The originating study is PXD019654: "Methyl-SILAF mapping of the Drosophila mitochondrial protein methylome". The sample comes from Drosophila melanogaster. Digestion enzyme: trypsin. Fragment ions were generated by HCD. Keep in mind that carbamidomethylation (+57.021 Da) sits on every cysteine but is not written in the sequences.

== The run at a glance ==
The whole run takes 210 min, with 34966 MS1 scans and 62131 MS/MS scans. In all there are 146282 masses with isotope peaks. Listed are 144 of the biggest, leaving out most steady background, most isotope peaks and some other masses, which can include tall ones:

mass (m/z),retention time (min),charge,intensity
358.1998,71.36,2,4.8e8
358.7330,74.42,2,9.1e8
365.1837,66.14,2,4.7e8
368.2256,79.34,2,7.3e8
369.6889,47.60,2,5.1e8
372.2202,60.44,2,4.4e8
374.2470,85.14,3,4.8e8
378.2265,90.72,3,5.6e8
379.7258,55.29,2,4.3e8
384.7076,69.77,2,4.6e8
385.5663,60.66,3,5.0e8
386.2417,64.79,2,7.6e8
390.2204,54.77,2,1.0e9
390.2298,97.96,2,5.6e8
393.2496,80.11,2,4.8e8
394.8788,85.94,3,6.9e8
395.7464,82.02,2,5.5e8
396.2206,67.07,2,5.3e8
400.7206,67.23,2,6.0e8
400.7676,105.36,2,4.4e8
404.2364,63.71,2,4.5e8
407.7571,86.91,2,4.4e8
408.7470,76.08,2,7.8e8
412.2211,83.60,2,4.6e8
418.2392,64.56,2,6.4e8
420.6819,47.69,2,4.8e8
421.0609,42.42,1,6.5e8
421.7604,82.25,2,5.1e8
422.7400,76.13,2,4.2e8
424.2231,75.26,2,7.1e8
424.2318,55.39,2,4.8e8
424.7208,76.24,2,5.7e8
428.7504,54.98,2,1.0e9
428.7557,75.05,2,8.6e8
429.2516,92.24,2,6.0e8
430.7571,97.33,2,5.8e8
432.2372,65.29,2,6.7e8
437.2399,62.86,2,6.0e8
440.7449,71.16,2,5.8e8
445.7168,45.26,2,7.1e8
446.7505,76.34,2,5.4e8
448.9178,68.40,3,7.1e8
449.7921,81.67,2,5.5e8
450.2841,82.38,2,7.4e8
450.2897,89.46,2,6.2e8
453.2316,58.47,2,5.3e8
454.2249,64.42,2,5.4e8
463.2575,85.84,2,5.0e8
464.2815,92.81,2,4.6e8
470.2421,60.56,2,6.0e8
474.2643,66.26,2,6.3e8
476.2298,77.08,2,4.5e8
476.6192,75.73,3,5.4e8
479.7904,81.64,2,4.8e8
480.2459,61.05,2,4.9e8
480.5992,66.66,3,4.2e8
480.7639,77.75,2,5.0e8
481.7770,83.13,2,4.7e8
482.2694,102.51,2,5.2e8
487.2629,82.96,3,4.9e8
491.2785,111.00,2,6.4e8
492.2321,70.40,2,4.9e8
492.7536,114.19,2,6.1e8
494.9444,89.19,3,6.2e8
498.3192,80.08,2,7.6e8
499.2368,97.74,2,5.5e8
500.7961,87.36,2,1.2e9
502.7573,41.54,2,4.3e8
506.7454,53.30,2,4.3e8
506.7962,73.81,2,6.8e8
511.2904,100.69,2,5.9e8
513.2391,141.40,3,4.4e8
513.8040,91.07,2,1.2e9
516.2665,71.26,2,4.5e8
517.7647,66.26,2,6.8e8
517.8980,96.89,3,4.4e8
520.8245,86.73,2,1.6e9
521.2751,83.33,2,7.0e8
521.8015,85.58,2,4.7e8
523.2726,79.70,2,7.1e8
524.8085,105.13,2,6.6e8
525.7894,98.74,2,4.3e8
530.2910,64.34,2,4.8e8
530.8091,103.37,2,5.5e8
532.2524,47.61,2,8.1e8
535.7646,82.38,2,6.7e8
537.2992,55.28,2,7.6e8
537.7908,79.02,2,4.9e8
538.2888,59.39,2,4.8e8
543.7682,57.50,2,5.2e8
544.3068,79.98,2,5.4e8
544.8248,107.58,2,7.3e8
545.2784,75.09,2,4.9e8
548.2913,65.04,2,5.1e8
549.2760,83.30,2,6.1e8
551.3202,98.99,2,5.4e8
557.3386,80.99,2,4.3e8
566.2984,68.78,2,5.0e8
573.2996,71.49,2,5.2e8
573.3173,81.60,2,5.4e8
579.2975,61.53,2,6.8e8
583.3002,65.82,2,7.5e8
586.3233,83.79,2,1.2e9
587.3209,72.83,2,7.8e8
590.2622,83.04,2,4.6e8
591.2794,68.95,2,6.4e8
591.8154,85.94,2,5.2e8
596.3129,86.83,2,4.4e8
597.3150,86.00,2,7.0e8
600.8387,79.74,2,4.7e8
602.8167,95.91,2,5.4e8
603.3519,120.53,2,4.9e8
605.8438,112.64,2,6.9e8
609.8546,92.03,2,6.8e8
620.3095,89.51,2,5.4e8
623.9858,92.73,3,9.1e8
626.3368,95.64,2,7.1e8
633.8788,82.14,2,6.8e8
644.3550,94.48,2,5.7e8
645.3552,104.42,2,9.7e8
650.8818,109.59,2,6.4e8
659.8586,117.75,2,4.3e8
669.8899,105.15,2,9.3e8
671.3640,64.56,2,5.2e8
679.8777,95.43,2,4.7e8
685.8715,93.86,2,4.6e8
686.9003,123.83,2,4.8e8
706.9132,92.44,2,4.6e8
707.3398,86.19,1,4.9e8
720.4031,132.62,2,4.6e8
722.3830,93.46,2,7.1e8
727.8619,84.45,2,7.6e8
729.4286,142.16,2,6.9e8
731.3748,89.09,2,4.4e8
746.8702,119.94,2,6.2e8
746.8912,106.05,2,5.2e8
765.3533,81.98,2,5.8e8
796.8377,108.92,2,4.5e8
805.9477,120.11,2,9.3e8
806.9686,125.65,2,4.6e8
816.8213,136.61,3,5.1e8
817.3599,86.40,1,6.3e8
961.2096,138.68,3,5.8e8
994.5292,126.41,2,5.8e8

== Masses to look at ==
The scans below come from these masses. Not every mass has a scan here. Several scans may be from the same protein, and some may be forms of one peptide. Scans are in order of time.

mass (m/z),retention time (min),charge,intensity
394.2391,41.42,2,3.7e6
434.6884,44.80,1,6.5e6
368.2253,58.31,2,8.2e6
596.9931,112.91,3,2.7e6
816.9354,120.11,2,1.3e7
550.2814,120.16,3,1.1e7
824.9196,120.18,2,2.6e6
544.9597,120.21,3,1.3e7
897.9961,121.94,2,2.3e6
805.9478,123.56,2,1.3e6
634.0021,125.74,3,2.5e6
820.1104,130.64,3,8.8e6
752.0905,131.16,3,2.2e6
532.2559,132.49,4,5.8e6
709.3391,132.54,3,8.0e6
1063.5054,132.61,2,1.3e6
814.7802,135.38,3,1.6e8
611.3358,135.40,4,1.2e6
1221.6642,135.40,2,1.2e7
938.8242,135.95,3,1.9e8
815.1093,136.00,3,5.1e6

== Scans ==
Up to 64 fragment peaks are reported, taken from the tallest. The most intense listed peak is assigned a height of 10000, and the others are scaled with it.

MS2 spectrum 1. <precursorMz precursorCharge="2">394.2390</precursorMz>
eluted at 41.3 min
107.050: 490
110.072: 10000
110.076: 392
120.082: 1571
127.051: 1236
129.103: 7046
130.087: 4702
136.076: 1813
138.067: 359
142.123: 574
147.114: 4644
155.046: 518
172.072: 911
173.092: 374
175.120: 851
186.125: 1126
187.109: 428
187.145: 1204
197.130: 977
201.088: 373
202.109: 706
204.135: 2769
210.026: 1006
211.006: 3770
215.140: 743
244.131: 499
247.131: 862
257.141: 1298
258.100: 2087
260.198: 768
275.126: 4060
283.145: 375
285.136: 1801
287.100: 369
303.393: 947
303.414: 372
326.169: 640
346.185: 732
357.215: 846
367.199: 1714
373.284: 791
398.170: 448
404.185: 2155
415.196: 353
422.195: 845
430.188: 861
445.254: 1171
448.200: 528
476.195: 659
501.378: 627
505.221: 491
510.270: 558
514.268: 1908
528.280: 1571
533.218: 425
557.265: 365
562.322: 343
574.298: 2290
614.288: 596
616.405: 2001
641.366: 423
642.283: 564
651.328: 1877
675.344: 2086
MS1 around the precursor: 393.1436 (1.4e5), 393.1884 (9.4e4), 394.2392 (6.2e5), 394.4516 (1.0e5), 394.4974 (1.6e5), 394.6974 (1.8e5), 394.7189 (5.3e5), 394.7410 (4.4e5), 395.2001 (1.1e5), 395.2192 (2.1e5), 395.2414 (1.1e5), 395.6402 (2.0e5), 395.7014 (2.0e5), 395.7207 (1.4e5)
Peptide: GNDKLIK
Posterior probability: 98%
Close rivals: none
Peak assignments: 129.103 is y1-H2O | 130.087 is y1-NH3 | 147.114 is y1 | 616.405 is y5 | 528.280 is b5 | 172.072 is b2 | 357.215 is y6-NH3^2 | 373.284 is y3 | 260.198 is y2 | 501.378 is y4 | 510.270 is b5-H2O | 155.046 is b2-NH3 | 398.170 is b4-NH3 | 641.366 is b6 | 287.100 is b3 | 415.196 is b4

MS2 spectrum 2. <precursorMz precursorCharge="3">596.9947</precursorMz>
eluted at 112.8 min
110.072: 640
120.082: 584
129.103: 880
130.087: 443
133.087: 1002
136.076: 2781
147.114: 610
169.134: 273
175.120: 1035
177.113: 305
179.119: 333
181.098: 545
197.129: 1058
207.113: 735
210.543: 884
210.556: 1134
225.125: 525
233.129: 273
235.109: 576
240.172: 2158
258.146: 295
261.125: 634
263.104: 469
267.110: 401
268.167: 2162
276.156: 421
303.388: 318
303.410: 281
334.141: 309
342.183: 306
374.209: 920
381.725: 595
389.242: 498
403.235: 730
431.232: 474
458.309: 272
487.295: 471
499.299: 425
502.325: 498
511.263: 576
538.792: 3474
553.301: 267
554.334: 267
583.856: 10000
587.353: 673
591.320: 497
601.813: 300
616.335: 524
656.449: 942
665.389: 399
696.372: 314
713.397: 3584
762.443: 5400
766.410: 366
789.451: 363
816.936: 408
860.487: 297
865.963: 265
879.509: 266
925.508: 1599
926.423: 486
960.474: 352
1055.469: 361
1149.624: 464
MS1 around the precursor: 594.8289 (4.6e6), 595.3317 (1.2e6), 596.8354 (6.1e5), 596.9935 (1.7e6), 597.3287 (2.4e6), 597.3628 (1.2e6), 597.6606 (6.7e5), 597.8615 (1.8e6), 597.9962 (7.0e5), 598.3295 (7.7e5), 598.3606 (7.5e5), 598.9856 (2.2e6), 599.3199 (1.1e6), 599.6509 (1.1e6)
Peptide: RTGAIVDVPVGDELLGR and a sodium ion in place of a proton (+21.982 Da), position not fixed by the fragments
Posterior probability: 40%
Close rivals: none
Peak assignments: 713.397 is b7 | 538.792 is y10^2 | 175.120 is y1 | 587.353 is y5 | 591.320 is precursor-NH3^3 | 499.299 is b5 | 816.936 is y16^2 | 766.410 is y15^2 | 960.474 is y9-NH3 | 696.372 is b7-NH3 | 601.813 is b12^2 | 458.309 is y4

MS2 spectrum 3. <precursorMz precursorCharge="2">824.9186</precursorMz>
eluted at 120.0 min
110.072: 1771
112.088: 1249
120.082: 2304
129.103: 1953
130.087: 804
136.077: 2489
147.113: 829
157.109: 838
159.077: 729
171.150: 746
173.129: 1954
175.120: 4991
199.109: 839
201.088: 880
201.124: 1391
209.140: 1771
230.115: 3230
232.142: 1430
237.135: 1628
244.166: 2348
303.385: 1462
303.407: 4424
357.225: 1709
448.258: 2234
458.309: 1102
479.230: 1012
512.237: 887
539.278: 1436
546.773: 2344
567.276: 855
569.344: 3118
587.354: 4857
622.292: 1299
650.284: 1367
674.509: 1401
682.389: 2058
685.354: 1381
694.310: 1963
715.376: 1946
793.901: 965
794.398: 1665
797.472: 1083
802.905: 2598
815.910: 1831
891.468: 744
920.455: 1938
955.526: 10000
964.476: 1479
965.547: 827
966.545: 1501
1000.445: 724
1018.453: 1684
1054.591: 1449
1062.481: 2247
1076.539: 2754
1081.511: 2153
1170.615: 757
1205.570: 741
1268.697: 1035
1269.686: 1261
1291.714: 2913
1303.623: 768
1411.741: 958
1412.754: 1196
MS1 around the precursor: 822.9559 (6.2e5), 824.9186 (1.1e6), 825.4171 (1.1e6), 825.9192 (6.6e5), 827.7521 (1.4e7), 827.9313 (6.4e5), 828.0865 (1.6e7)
Peptide: TGAIVDVPVGDELLGR + a calcium ion in place of two protons (+37.947 Da) (site open)
Posterior probability: 90%
Close rivals: none
Peak assignments: 955.526 is y9 | 175.120 is y1 | 587.354 is y5 | 230.115 is b3 | 569.344 is y5-H2O | 1062.481 is b11 | 694.310 is b7 | 815.910 is precursor-H2O^2 | 1054.591 is y10 | 232.142 is y2 | 685.354 is y6-NH3 | 112.088 is imm. R-NH3 | 458.309 is y4 | 157.109 is y1-H2O | 159.077 is b2

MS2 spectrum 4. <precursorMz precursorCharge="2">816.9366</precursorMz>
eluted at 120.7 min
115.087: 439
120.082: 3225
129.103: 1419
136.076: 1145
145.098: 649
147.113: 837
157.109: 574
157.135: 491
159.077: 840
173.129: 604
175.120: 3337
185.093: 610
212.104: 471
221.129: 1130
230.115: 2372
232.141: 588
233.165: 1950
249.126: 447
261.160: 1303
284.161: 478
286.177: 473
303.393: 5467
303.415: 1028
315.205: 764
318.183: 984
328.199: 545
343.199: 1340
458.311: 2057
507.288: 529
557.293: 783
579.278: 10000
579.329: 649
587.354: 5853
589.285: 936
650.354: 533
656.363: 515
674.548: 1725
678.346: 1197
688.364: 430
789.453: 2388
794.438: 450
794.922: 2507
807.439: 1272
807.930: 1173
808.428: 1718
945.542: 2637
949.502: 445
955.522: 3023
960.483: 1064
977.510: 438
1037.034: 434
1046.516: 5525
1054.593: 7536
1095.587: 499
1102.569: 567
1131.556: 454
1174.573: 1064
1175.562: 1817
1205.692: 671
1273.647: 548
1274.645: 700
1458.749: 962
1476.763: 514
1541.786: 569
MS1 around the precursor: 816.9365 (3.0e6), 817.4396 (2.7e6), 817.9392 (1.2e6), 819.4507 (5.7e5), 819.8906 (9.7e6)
Compared with scan 3, the neutral mass is about 15.96 Da lighter. The peaks in common include scan 3's b2, b3, y1, y2, y4, y5, y9 and y10. Moved by the same mass: scan 3's b7 to 678.346, b11 to 1046.516.
Peptide: TGAIVDVPVGDELLGR with a sodium ion in place of a proton (+21.982 Da); the site is not settled
Posterior probability: 90%
Close rivals: none
Peak assignments: 579.278 is b6 | 1054.593 is y10 | 587.354 is y5 | 1046.516 is b11 | 175.120 is y1 | 955.522 is y9 | 230.115 is b3 | 458.311 is y4 | 1175.562 is b12 | 808.428 is precursor-NH3^2 | 343.199 is b4 | 678.346 is b7 | 807.930 is precursor-H2O^2 | 1174.573 is y11-NH3 | 1458.749 is b15 | 159.077 is b2 | 315.205 is a4 | 1274.645 is y12-NH3 iso1 | 232.141 is y2 | 157.109 is y1-H2O | 1273.647 is y12-NH3 | 328.199 is y3-NH3 | 650.354 is a7 | 212.104 is b3-H2O

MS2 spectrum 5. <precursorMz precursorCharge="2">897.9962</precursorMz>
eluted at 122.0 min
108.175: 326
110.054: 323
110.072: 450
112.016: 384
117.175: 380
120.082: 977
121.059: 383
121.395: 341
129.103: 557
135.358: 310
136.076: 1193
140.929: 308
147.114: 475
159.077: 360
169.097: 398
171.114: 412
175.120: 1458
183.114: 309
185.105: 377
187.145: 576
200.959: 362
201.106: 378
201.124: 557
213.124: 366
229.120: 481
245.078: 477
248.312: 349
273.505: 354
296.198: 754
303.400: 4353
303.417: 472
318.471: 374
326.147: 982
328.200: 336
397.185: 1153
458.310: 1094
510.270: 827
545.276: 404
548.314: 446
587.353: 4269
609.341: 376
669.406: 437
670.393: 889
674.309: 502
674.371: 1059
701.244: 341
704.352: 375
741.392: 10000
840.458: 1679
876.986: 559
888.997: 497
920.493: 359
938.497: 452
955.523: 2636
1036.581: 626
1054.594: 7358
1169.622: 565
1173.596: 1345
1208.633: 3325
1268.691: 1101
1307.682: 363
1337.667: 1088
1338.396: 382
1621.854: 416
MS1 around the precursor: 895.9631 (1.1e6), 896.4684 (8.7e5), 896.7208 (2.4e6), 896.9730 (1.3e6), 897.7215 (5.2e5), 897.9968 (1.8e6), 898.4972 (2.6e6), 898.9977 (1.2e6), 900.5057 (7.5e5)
Compared with scan 3, this peptide measures about 146.16 Da heavier. The peaks in common include that scan's y1, y4, y5, y9 and y10. Shifted by that mass: scan 3's b7 to 840.458 (b8 here), b11 to 1208.633 (b12 here).
Peptide: (fo)-RTGAIVDVPVGDELLGR
Posterior probability: 90%
Close rivals: none
Peak assignments: 741.392 is b7 | 1054.594 is y10 | 587.353 is y5 | 1208.633 is b12 | 955.523 is y9 | 840.458 is b8 | 175.120 is y1 | 397.185 is b4-NH3 | 1268.691 is y12 | 458.310 is y4 | 1337.667 is b13 | 326.147 is b3-NH3 | 510.270 is b5-NH3 | 296.198 is int VPV | 1036.581 is b10 | 1169.622 is y11 | 245.078 is int DE | 938.497 is y9-NH3 | 171.114 is int LG | 185.105 is b1 | 609.341 is b6-NH3 | 159.077 is int TG | 920.493 is b9-NH3 | 328.200 is y3-NH3

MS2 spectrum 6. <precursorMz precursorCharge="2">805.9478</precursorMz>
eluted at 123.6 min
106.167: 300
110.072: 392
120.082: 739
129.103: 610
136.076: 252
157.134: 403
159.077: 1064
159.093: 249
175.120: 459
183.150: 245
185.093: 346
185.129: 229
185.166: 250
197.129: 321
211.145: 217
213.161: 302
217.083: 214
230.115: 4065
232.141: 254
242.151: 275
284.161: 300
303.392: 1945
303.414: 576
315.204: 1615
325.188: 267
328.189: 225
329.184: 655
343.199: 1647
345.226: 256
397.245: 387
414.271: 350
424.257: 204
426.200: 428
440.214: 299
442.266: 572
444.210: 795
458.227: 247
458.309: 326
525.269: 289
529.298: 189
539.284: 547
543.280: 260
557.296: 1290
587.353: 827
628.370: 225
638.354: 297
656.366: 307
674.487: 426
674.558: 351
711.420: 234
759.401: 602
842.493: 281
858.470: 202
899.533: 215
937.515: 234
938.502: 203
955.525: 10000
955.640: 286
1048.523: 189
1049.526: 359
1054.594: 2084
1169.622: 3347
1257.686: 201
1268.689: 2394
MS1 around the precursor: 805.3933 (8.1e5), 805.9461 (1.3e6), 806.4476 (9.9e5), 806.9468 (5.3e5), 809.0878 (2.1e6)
Relative to scan 4, the neutral mass is about 21.98 Da lighter. Recurring here: that scan's b3, b4, y1, y2, y4, y5, y9 and y10. Moved by the same mass: scan 4's b6 to 557.296, b7 to 656.366.
Peptide: TGAIVDVPVGDELLGR
Posterior probability: 99%
Close rivals: none
Peak assignments: 955.525 is y9 | 230.115 is b3 | 1169.622 is y11 | 1268.689 is y12 | 1054.594 is y10 | 343.199 is b4 | 315.204 is a4 | 557.296 is b6 | 159.077 is b2 | 587.353 is y5 | 759.401 is y7 | 442.266 is b5 | 539.284 is b6-H2O | 175.120 is y1 | 157.134 is int AI-CO | 414.271 is a5 | 458.309 is y4 | 197.129 is int VP | 656.366 is b7 | 213.161 is int IV | 638.354 is b7-H2O | 242.151 is int GAI | 325.188 is b4-H2O | 345.226 is y3 | 232.141 is y2 | 185.166 is int IV-CO | 937.515 is y9-H2O | 185.129 is int AI | 628.370 is a7 | 328.189 is int IVD | 424.257 is b5-H2O | 938.502 is y9-NH3 | 858.470 is y8 | 529.298 is a6

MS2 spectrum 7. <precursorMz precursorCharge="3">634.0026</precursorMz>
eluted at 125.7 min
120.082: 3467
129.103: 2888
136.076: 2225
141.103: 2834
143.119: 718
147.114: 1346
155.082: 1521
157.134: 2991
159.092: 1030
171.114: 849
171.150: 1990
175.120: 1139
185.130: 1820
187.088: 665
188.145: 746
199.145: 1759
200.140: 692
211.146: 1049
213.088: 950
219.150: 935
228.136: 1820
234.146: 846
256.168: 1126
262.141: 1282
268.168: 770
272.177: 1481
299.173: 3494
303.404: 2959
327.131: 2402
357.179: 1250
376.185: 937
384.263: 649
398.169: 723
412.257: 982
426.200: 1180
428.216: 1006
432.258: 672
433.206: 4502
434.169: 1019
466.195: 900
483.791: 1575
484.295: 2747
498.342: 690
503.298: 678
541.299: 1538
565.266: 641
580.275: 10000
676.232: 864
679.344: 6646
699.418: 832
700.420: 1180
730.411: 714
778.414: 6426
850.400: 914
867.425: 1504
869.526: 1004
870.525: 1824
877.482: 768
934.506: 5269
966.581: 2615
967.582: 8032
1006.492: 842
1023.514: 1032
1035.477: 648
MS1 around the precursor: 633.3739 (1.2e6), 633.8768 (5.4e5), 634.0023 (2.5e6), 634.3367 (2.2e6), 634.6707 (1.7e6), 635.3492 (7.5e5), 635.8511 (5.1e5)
Peptide: ALNLEPDNVGVVVFGNDK
Posterior probability: 99%
Close rivals: none
Peak assignments: 580.275 is y5 | 679.344 is y6 | 778.414 is y7 | 934.506 is y9 | 433.206 is y4 | 299.173 is b3 | 120.082 is imm. F | 157.134 is a2 | 129.103 is y1-H2O | 327.131 is int PDN | 171.150 is int VV-CO | 185.130 is b2 | 228.136 is int LN | 199.145 is int VV | 541.299 is b5 | 867.425 is b8 | 147.114 is y1 | 262.141 is y2 | 357.179 is int NLE | 426.200 is int PDNV | 256.168 is int VGV | 1023.514 is b10 | 434.169 is int FGND | 412.257 is b4 | 213.088 is int PD | 376.185 is y3 | 850.400 is b8-NH3 | 1006.492 is b10-NH3 | 877.482 is y8 | 200.140 is int LN-CO | 384.263 is a4

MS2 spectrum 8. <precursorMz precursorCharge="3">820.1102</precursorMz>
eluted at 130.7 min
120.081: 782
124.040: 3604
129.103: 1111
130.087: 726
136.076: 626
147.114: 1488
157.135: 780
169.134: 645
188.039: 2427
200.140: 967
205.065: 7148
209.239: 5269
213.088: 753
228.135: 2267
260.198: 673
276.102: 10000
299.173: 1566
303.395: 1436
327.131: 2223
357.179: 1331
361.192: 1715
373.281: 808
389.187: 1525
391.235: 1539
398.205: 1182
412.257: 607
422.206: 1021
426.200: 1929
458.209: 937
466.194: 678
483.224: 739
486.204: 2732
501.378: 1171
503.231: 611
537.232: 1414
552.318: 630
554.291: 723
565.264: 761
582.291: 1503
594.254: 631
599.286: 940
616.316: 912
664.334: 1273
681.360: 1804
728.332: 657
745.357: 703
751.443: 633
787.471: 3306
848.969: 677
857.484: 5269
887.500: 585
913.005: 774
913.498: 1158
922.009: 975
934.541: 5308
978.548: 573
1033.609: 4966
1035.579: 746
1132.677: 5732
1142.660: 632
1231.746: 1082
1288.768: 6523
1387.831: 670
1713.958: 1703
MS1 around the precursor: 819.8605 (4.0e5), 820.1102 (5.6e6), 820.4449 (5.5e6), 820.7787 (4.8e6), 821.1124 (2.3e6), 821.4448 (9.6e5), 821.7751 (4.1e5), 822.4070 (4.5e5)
Relative to scan 1, this peptide measures about 1670.85 Da heavier. The peaks in common include that scan's y1, y2, y3 and y4.
Peptide: GM(ox)ALNLEPDNVGVVVFGNDKLIK
Posterior probability: 99%
Close rivals: none
Peak assignments: 276.102 is b3 | 205.065 is b2 | 1288.768 is y12 | 1132.677 is y10 | 934.541 is y8 | 857.484 is y16^2 | 1033.609 is y9 | 787.471 is y7 | 486.204 is b5-NH3 | 228.135 is int LN | 327.131 is int PDN | 426.200 is int PDNV | 681.360 is b7-CH4SO | 361.192 is a4 | 1713.958 is y16 | 299.173 is int ALN | 389.187 is b4 | 582.291 is int PDNVGV | 147.114 is y1 | 357.179 is int NLE | 501.378 is y4 | 913.498 is y17-NH3^2 | 129.103 is y1-H2O | 1231.746 is y11 | 922.009 is y17^2 | 200.140 is int LN-CO | 599.286 is b6-NH3 | 616.316 is b6 | 373.281 is y3 | 120.081 is imm. F | 913.005 is y17-H2O^2 | 213.088 is int PD | 1035.579 is y19^2 | 483.224 is int PDNVG | 130.087 is y1-NH3 | 745.357 is b7 | 848.969 is y16-NH3^2 | 260.198 is y2 | 1387.831 is y13 | 728.332 is b7-NH3 | 751.443 is y14^2 | 552.318 is b6-CH4SO | 503.231 is b5 | 412.257 is int ALNL | 978.548 is y18^2

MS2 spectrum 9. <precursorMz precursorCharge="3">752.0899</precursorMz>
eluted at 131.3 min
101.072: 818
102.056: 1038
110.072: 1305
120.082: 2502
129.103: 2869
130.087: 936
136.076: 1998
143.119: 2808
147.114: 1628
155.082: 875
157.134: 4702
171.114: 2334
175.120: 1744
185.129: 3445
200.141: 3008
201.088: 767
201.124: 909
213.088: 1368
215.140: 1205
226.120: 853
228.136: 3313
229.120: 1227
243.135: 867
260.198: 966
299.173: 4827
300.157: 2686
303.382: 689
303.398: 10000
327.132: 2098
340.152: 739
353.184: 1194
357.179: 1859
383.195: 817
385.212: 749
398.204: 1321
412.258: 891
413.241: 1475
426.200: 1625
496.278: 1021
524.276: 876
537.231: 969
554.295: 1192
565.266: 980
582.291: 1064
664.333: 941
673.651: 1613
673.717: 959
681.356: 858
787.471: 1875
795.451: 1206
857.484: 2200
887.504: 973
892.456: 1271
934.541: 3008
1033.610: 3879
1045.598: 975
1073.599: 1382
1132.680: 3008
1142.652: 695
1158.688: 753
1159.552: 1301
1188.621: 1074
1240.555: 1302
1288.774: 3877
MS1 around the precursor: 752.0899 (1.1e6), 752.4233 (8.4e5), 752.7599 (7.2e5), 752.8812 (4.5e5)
Compared with scan 7, this peptide measures about 354.26 Da heavier. The peaks in common include that scan's b2, b3, b4 and y1. Shifted by that mass: that scan's y4 to 787.471 (y7 here), y5 to 934.541 (y8 here), y6 to 1033.610 (y9 here), y7 to 1132.680 (y10 here), y9 to 1288.774 (y12 here).
Peptide: ALNLEPDNVGVVVFGNDKLIK
Posterior probability: 99%
Close rivals: none
Peak assignments: 299.173 is b3 | 157.134 is a2 | 1033.610 is y9 | 1288.774 is y12 | 185.129 is b2 | 934.541 is y8 | 1132.680 is y10 | 129.103 is y1-H2O | 120.082 is imm. F | 857.484 is y16^2 | 327.132 is int PDN | 787.471 is y7 | 357.179 is int NLE | 147.114 is y1 | 426.200 is int PDNV | 582.291 is int PDNVGV | 102.056 is imm. E | 260.198 is y2 | 130.087 is y1-NH3 | 412.258 is b4 | 524.276 is b5-NH3

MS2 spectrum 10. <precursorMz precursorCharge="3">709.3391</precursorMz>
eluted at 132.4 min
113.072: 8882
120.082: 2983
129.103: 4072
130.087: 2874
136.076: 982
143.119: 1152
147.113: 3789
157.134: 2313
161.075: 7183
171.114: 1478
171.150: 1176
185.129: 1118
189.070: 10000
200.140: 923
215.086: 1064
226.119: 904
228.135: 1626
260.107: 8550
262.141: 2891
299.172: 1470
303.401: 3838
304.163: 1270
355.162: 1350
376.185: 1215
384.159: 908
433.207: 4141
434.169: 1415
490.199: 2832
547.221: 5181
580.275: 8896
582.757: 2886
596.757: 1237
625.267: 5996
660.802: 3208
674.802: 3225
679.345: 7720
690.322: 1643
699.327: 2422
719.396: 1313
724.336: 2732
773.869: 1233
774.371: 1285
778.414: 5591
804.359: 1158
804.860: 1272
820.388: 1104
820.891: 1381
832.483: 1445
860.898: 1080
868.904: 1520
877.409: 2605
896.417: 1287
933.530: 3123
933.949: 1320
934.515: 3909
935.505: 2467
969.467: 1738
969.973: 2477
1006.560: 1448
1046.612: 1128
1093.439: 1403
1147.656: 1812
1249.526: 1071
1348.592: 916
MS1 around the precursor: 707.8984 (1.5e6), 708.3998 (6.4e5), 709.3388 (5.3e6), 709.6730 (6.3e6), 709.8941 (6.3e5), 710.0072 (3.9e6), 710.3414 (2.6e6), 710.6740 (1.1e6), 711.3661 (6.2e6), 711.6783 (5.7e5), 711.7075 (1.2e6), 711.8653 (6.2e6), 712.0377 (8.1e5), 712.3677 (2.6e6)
Against scan 7, the neutral mass is about 226.01 Da heavier. The peaks in common include scan 7's y1, y2, y3, y4, y5, y6 and y7. Shifted by that mass: scan 7's b8 to 1093.439 (b10 here), b10 to 1249.526 (b12 here).
Peptide: GMALNLEPDNVGVVVFGNDK and a calcium ion in place of two protons (+37.947 Da), position not fixed by the fragments
Posterior probability: 90%
Close rivals: none
Peak assignments: 189.070 is b2 | 580.275 is y5 | 260.107 is b3 | 679.345 is y6 | 161.075 is a2 | 778.414 is y7 | 433.207 is y4 | 129.103 is y1-H2O | 147.113 is y1 | 120.082 is imm. F | 262.141 is y2 | 130.087 is y1-NH3 | 877.409 is y16^2 | 969.973 is y18^2 iso1 | 157.134 is int AL-CO | 969.467 is y18^2 | 228.135 is int LN | 868.904 is y16-NH3^2 | 299.172 is int ALN | 434.169 is int FGND | 1093.439 is b10 | 820.891 is y15^2 iso1 | 933.949 is y17^2 | 376.185 is y3 | 185.129 is int AL | 820.388 is y15^2 | 1249.526 is b12 | 200.140 is int LN-CO | 1348.592 is b13

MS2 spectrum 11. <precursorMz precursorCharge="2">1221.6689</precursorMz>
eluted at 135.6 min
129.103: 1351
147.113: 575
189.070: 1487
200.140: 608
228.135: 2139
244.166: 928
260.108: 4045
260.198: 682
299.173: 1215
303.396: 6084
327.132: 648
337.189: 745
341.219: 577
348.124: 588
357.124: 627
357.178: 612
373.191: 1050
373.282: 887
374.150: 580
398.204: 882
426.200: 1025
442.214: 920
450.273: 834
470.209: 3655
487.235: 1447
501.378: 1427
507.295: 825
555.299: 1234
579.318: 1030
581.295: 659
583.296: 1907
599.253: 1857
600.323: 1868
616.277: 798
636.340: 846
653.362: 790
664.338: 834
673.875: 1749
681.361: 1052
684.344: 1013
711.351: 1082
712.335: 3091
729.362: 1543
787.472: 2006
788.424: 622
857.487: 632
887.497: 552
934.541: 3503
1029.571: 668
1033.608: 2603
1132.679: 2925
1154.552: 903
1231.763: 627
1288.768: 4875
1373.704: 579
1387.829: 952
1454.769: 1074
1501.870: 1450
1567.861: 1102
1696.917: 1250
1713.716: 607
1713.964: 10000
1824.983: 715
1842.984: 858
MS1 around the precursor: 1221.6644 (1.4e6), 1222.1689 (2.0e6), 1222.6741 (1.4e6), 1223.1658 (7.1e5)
Relative to scan 8, the neutral mass is about 15.99 Da lighter. Shared peaks include scan 8's y7, y8, y9, y10, y12, y13, y16 and y16^2. Moved by the same mass: scan 8's b4 to 373.191, b5 to 487.235, b6 to 600.323, b7 to 729.362.
Peptide: GMALNLEPDNVGVVVFGNDKLIK
Posterior probability: 99%
Close rivals: none
Peak assignments: 1713.964 is y16 | 1288.768 is y12 | 260.108 is b3 | 470.209 is b5-NH3 | 934.541 is y8 | 712.335 is b7-NH3 | 1132.679 is y10 | 1033.608 is y9 | 228.135 is int LN | 787.472 is y7 | 583.296 is b6-NH3 | 600.323 is b6 | 729.362 is b7 | 189.070 is b2 | 1501.870 is y14 | 487.235 is b5 | 501.378 is y4 | 129.103 is y1-H2O | 1696.917 is y16-NH3 | 299.173 is int ALN | 711.351 is b7-H2O | 373.191 is b4 | 426.200 is int PDNV | 1387.829 is y13 | 1154.552 is b11 | 373.282 is y3 | 1842.984 is y17 | 1824.983 is y17-H2O | 260.198 is y2 | 327.132 is int PDN | 857.487 is y16^2 | 357.178 is int NLE | 200.140 is int LN-CO | 341.219 is int LNL | 147.113 is y1

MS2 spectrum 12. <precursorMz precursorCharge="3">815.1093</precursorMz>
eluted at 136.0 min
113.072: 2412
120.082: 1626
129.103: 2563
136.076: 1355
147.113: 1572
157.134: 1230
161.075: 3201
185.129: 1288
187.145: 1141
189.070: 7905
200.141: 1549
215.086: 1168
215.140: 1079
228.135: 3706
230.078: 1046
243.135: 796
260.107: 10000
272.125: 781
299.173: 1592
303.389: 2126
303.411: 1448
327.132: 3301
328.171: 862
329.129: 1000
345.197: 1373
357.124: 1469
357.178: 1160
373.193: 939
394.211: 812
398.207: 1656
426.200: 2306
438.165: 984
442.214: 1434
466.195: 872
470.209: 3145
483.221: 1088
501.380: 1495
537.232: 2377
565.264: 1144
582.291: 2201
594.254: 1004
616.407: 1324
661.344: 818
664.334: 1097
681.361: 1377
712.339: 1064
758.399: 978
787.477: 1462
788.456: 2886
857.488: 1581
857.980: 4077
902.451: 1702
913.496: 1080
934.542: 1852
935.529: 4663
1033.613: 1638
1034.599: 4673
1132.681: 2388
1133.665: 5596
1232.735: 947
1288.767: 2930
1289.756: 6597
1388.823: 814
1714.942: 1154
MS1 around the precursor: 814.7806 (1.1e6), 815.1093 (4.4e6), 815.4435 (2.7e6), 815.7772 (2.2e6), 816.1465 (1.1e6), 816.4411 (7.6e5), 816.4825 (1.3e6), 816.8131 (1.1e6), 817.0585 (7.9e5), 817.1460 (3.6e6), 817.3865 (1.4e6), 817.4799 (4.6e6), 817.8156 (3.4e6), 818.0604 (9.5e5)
Compared with scan 11, the neutral mass is about 0.98 Da heavier. The peaks in common include that scan's b2, b3, b4, y1 and y4. Shifted by that mass: scan 11's y7 to 788.456, y8 to 935.529, y9 to 1034.599, y10 to 1133.665, y12 to 1289.756.
Peptide: GMALNLEPDNVGVVVFGN(deam)DKLIK
Posterior probability: 95%
Close rivals: none
Peak assignments: 260.107 is b3 | 189.070 is b2 | 1289.756 is y12 | 1133.665 is y10 | 1034.599 is y9 | 935.529 is y8 | 857.980 is y16^2 | 228.135 is int LN | 327.132 is int PDN | 161.075 is a2 | 470.209 is b5-NH3 | 788.456 is y7 | 129.103 is y1-H2O | 426.200 is int PDNV | 582.291 is int PDNVGV | 120.082 is imm. F | 299.173 is int ALN | 147.113 is y1 | 200.141 is int LN-CO | 501.380 is y4 | 345.197 is a4 | 616.407 is y5 | 185.129 is int AL | 157.134 is int AL-CO | 357.178 is int NLE | 1714.942 is y16 | 187.145 is y3^2 | 483.221 is int PDNVG | 913.496 is y17-H2O^2 | 215.140 is int LE-CO | 712.339 is b7-NH3 | 230.078 is int DN | 1232.735 is y11 | 373.193 is b4 | 1388.823 is y13 | 243.135 is int LE

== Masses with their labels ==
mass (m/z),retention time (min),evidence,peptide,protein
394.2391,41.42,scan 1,GNDKLIK,blw
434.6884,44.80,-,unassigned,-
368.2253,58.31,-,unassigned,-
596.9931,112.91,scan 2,"RTGAIVDVPVGDELLGR and a sodium ion in place of a proton (+21.982 Da), position not fixed by the fragments (only a guess)","blw, if the peptide is right"
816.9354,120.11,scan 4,"TGAIVDVPVGDELLGR plus a sodium ion in place of a proton (+21.982 Da), site not determined",blw
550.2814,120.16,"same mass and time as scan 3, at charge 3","TGAIVDVPVGDELLGR plus a calcium ion in place of two protons (+37.947 Da), site not determined",blw
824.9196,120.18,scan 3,"TGAIVDVPVGDELLGR and a calcium ion in place of two protons (+37.947 Da), position not fixed by the fragments",blw
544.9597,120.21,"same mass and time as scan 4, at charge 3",TGAIVDVPVGDELLGR + a sodium ion in place of a proton (+21.982 Da) (site open),blw
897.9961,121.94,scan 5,(fo)-RTGAIVDVPVGDELLGR,blw
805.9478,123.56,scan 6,TGAIVDVPVGDELLGR,blw
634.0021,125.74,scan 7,ALNLEPDNVGVVVFGNDK,blw
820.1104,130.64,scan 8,GM(ox)ALNLEPDNVGVVVFGNDKLIK,blw
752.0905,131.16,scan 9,ALNLEPDNVGVVVFGNDKLIK,blw
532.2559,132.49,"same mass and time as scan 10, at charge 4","GMALNLEPDNVGVVVFGNDK and a calcium ion in place of two protons (+37.947 Da), position not fixed by the fragments",blw
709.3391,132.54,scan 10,GMALNLEPDNVGVVVFGNDK + a calcium ion in place of two protons (+37.947 Da) (site open),blw
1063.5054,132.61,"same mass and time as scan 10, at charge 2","GMALNLEPDNVGVVVFGNDK, carrying a calcium ion in place of two protons (+37.947 Da) at an undetermined site",blw
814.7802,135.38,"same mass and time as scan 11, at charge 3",GMALNLEPDNVGVVVFGNDKLIK,blw
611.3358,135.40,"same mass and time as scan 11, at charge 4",GMALNLEPDNVGVVVFGNDKLIK,blw
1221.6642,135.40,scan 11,GMALNLEPDNVGVVVFGNDKLIK,blw
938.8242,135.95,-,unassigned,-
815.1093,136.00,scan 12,GMALNLEPDNVGVVVFGN(deam)DKLIK,blw

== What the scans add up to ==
- Scans 1, 3, 4, 5, 6, 7, 8, 9, 10, 11 and 12: 7 peptides of ATP synthase subunit alpha, mitochondrial (blw, P35381). These scans cover residues 103-125 and 132-148 of its 552 residues. Scan 2 may belong here too.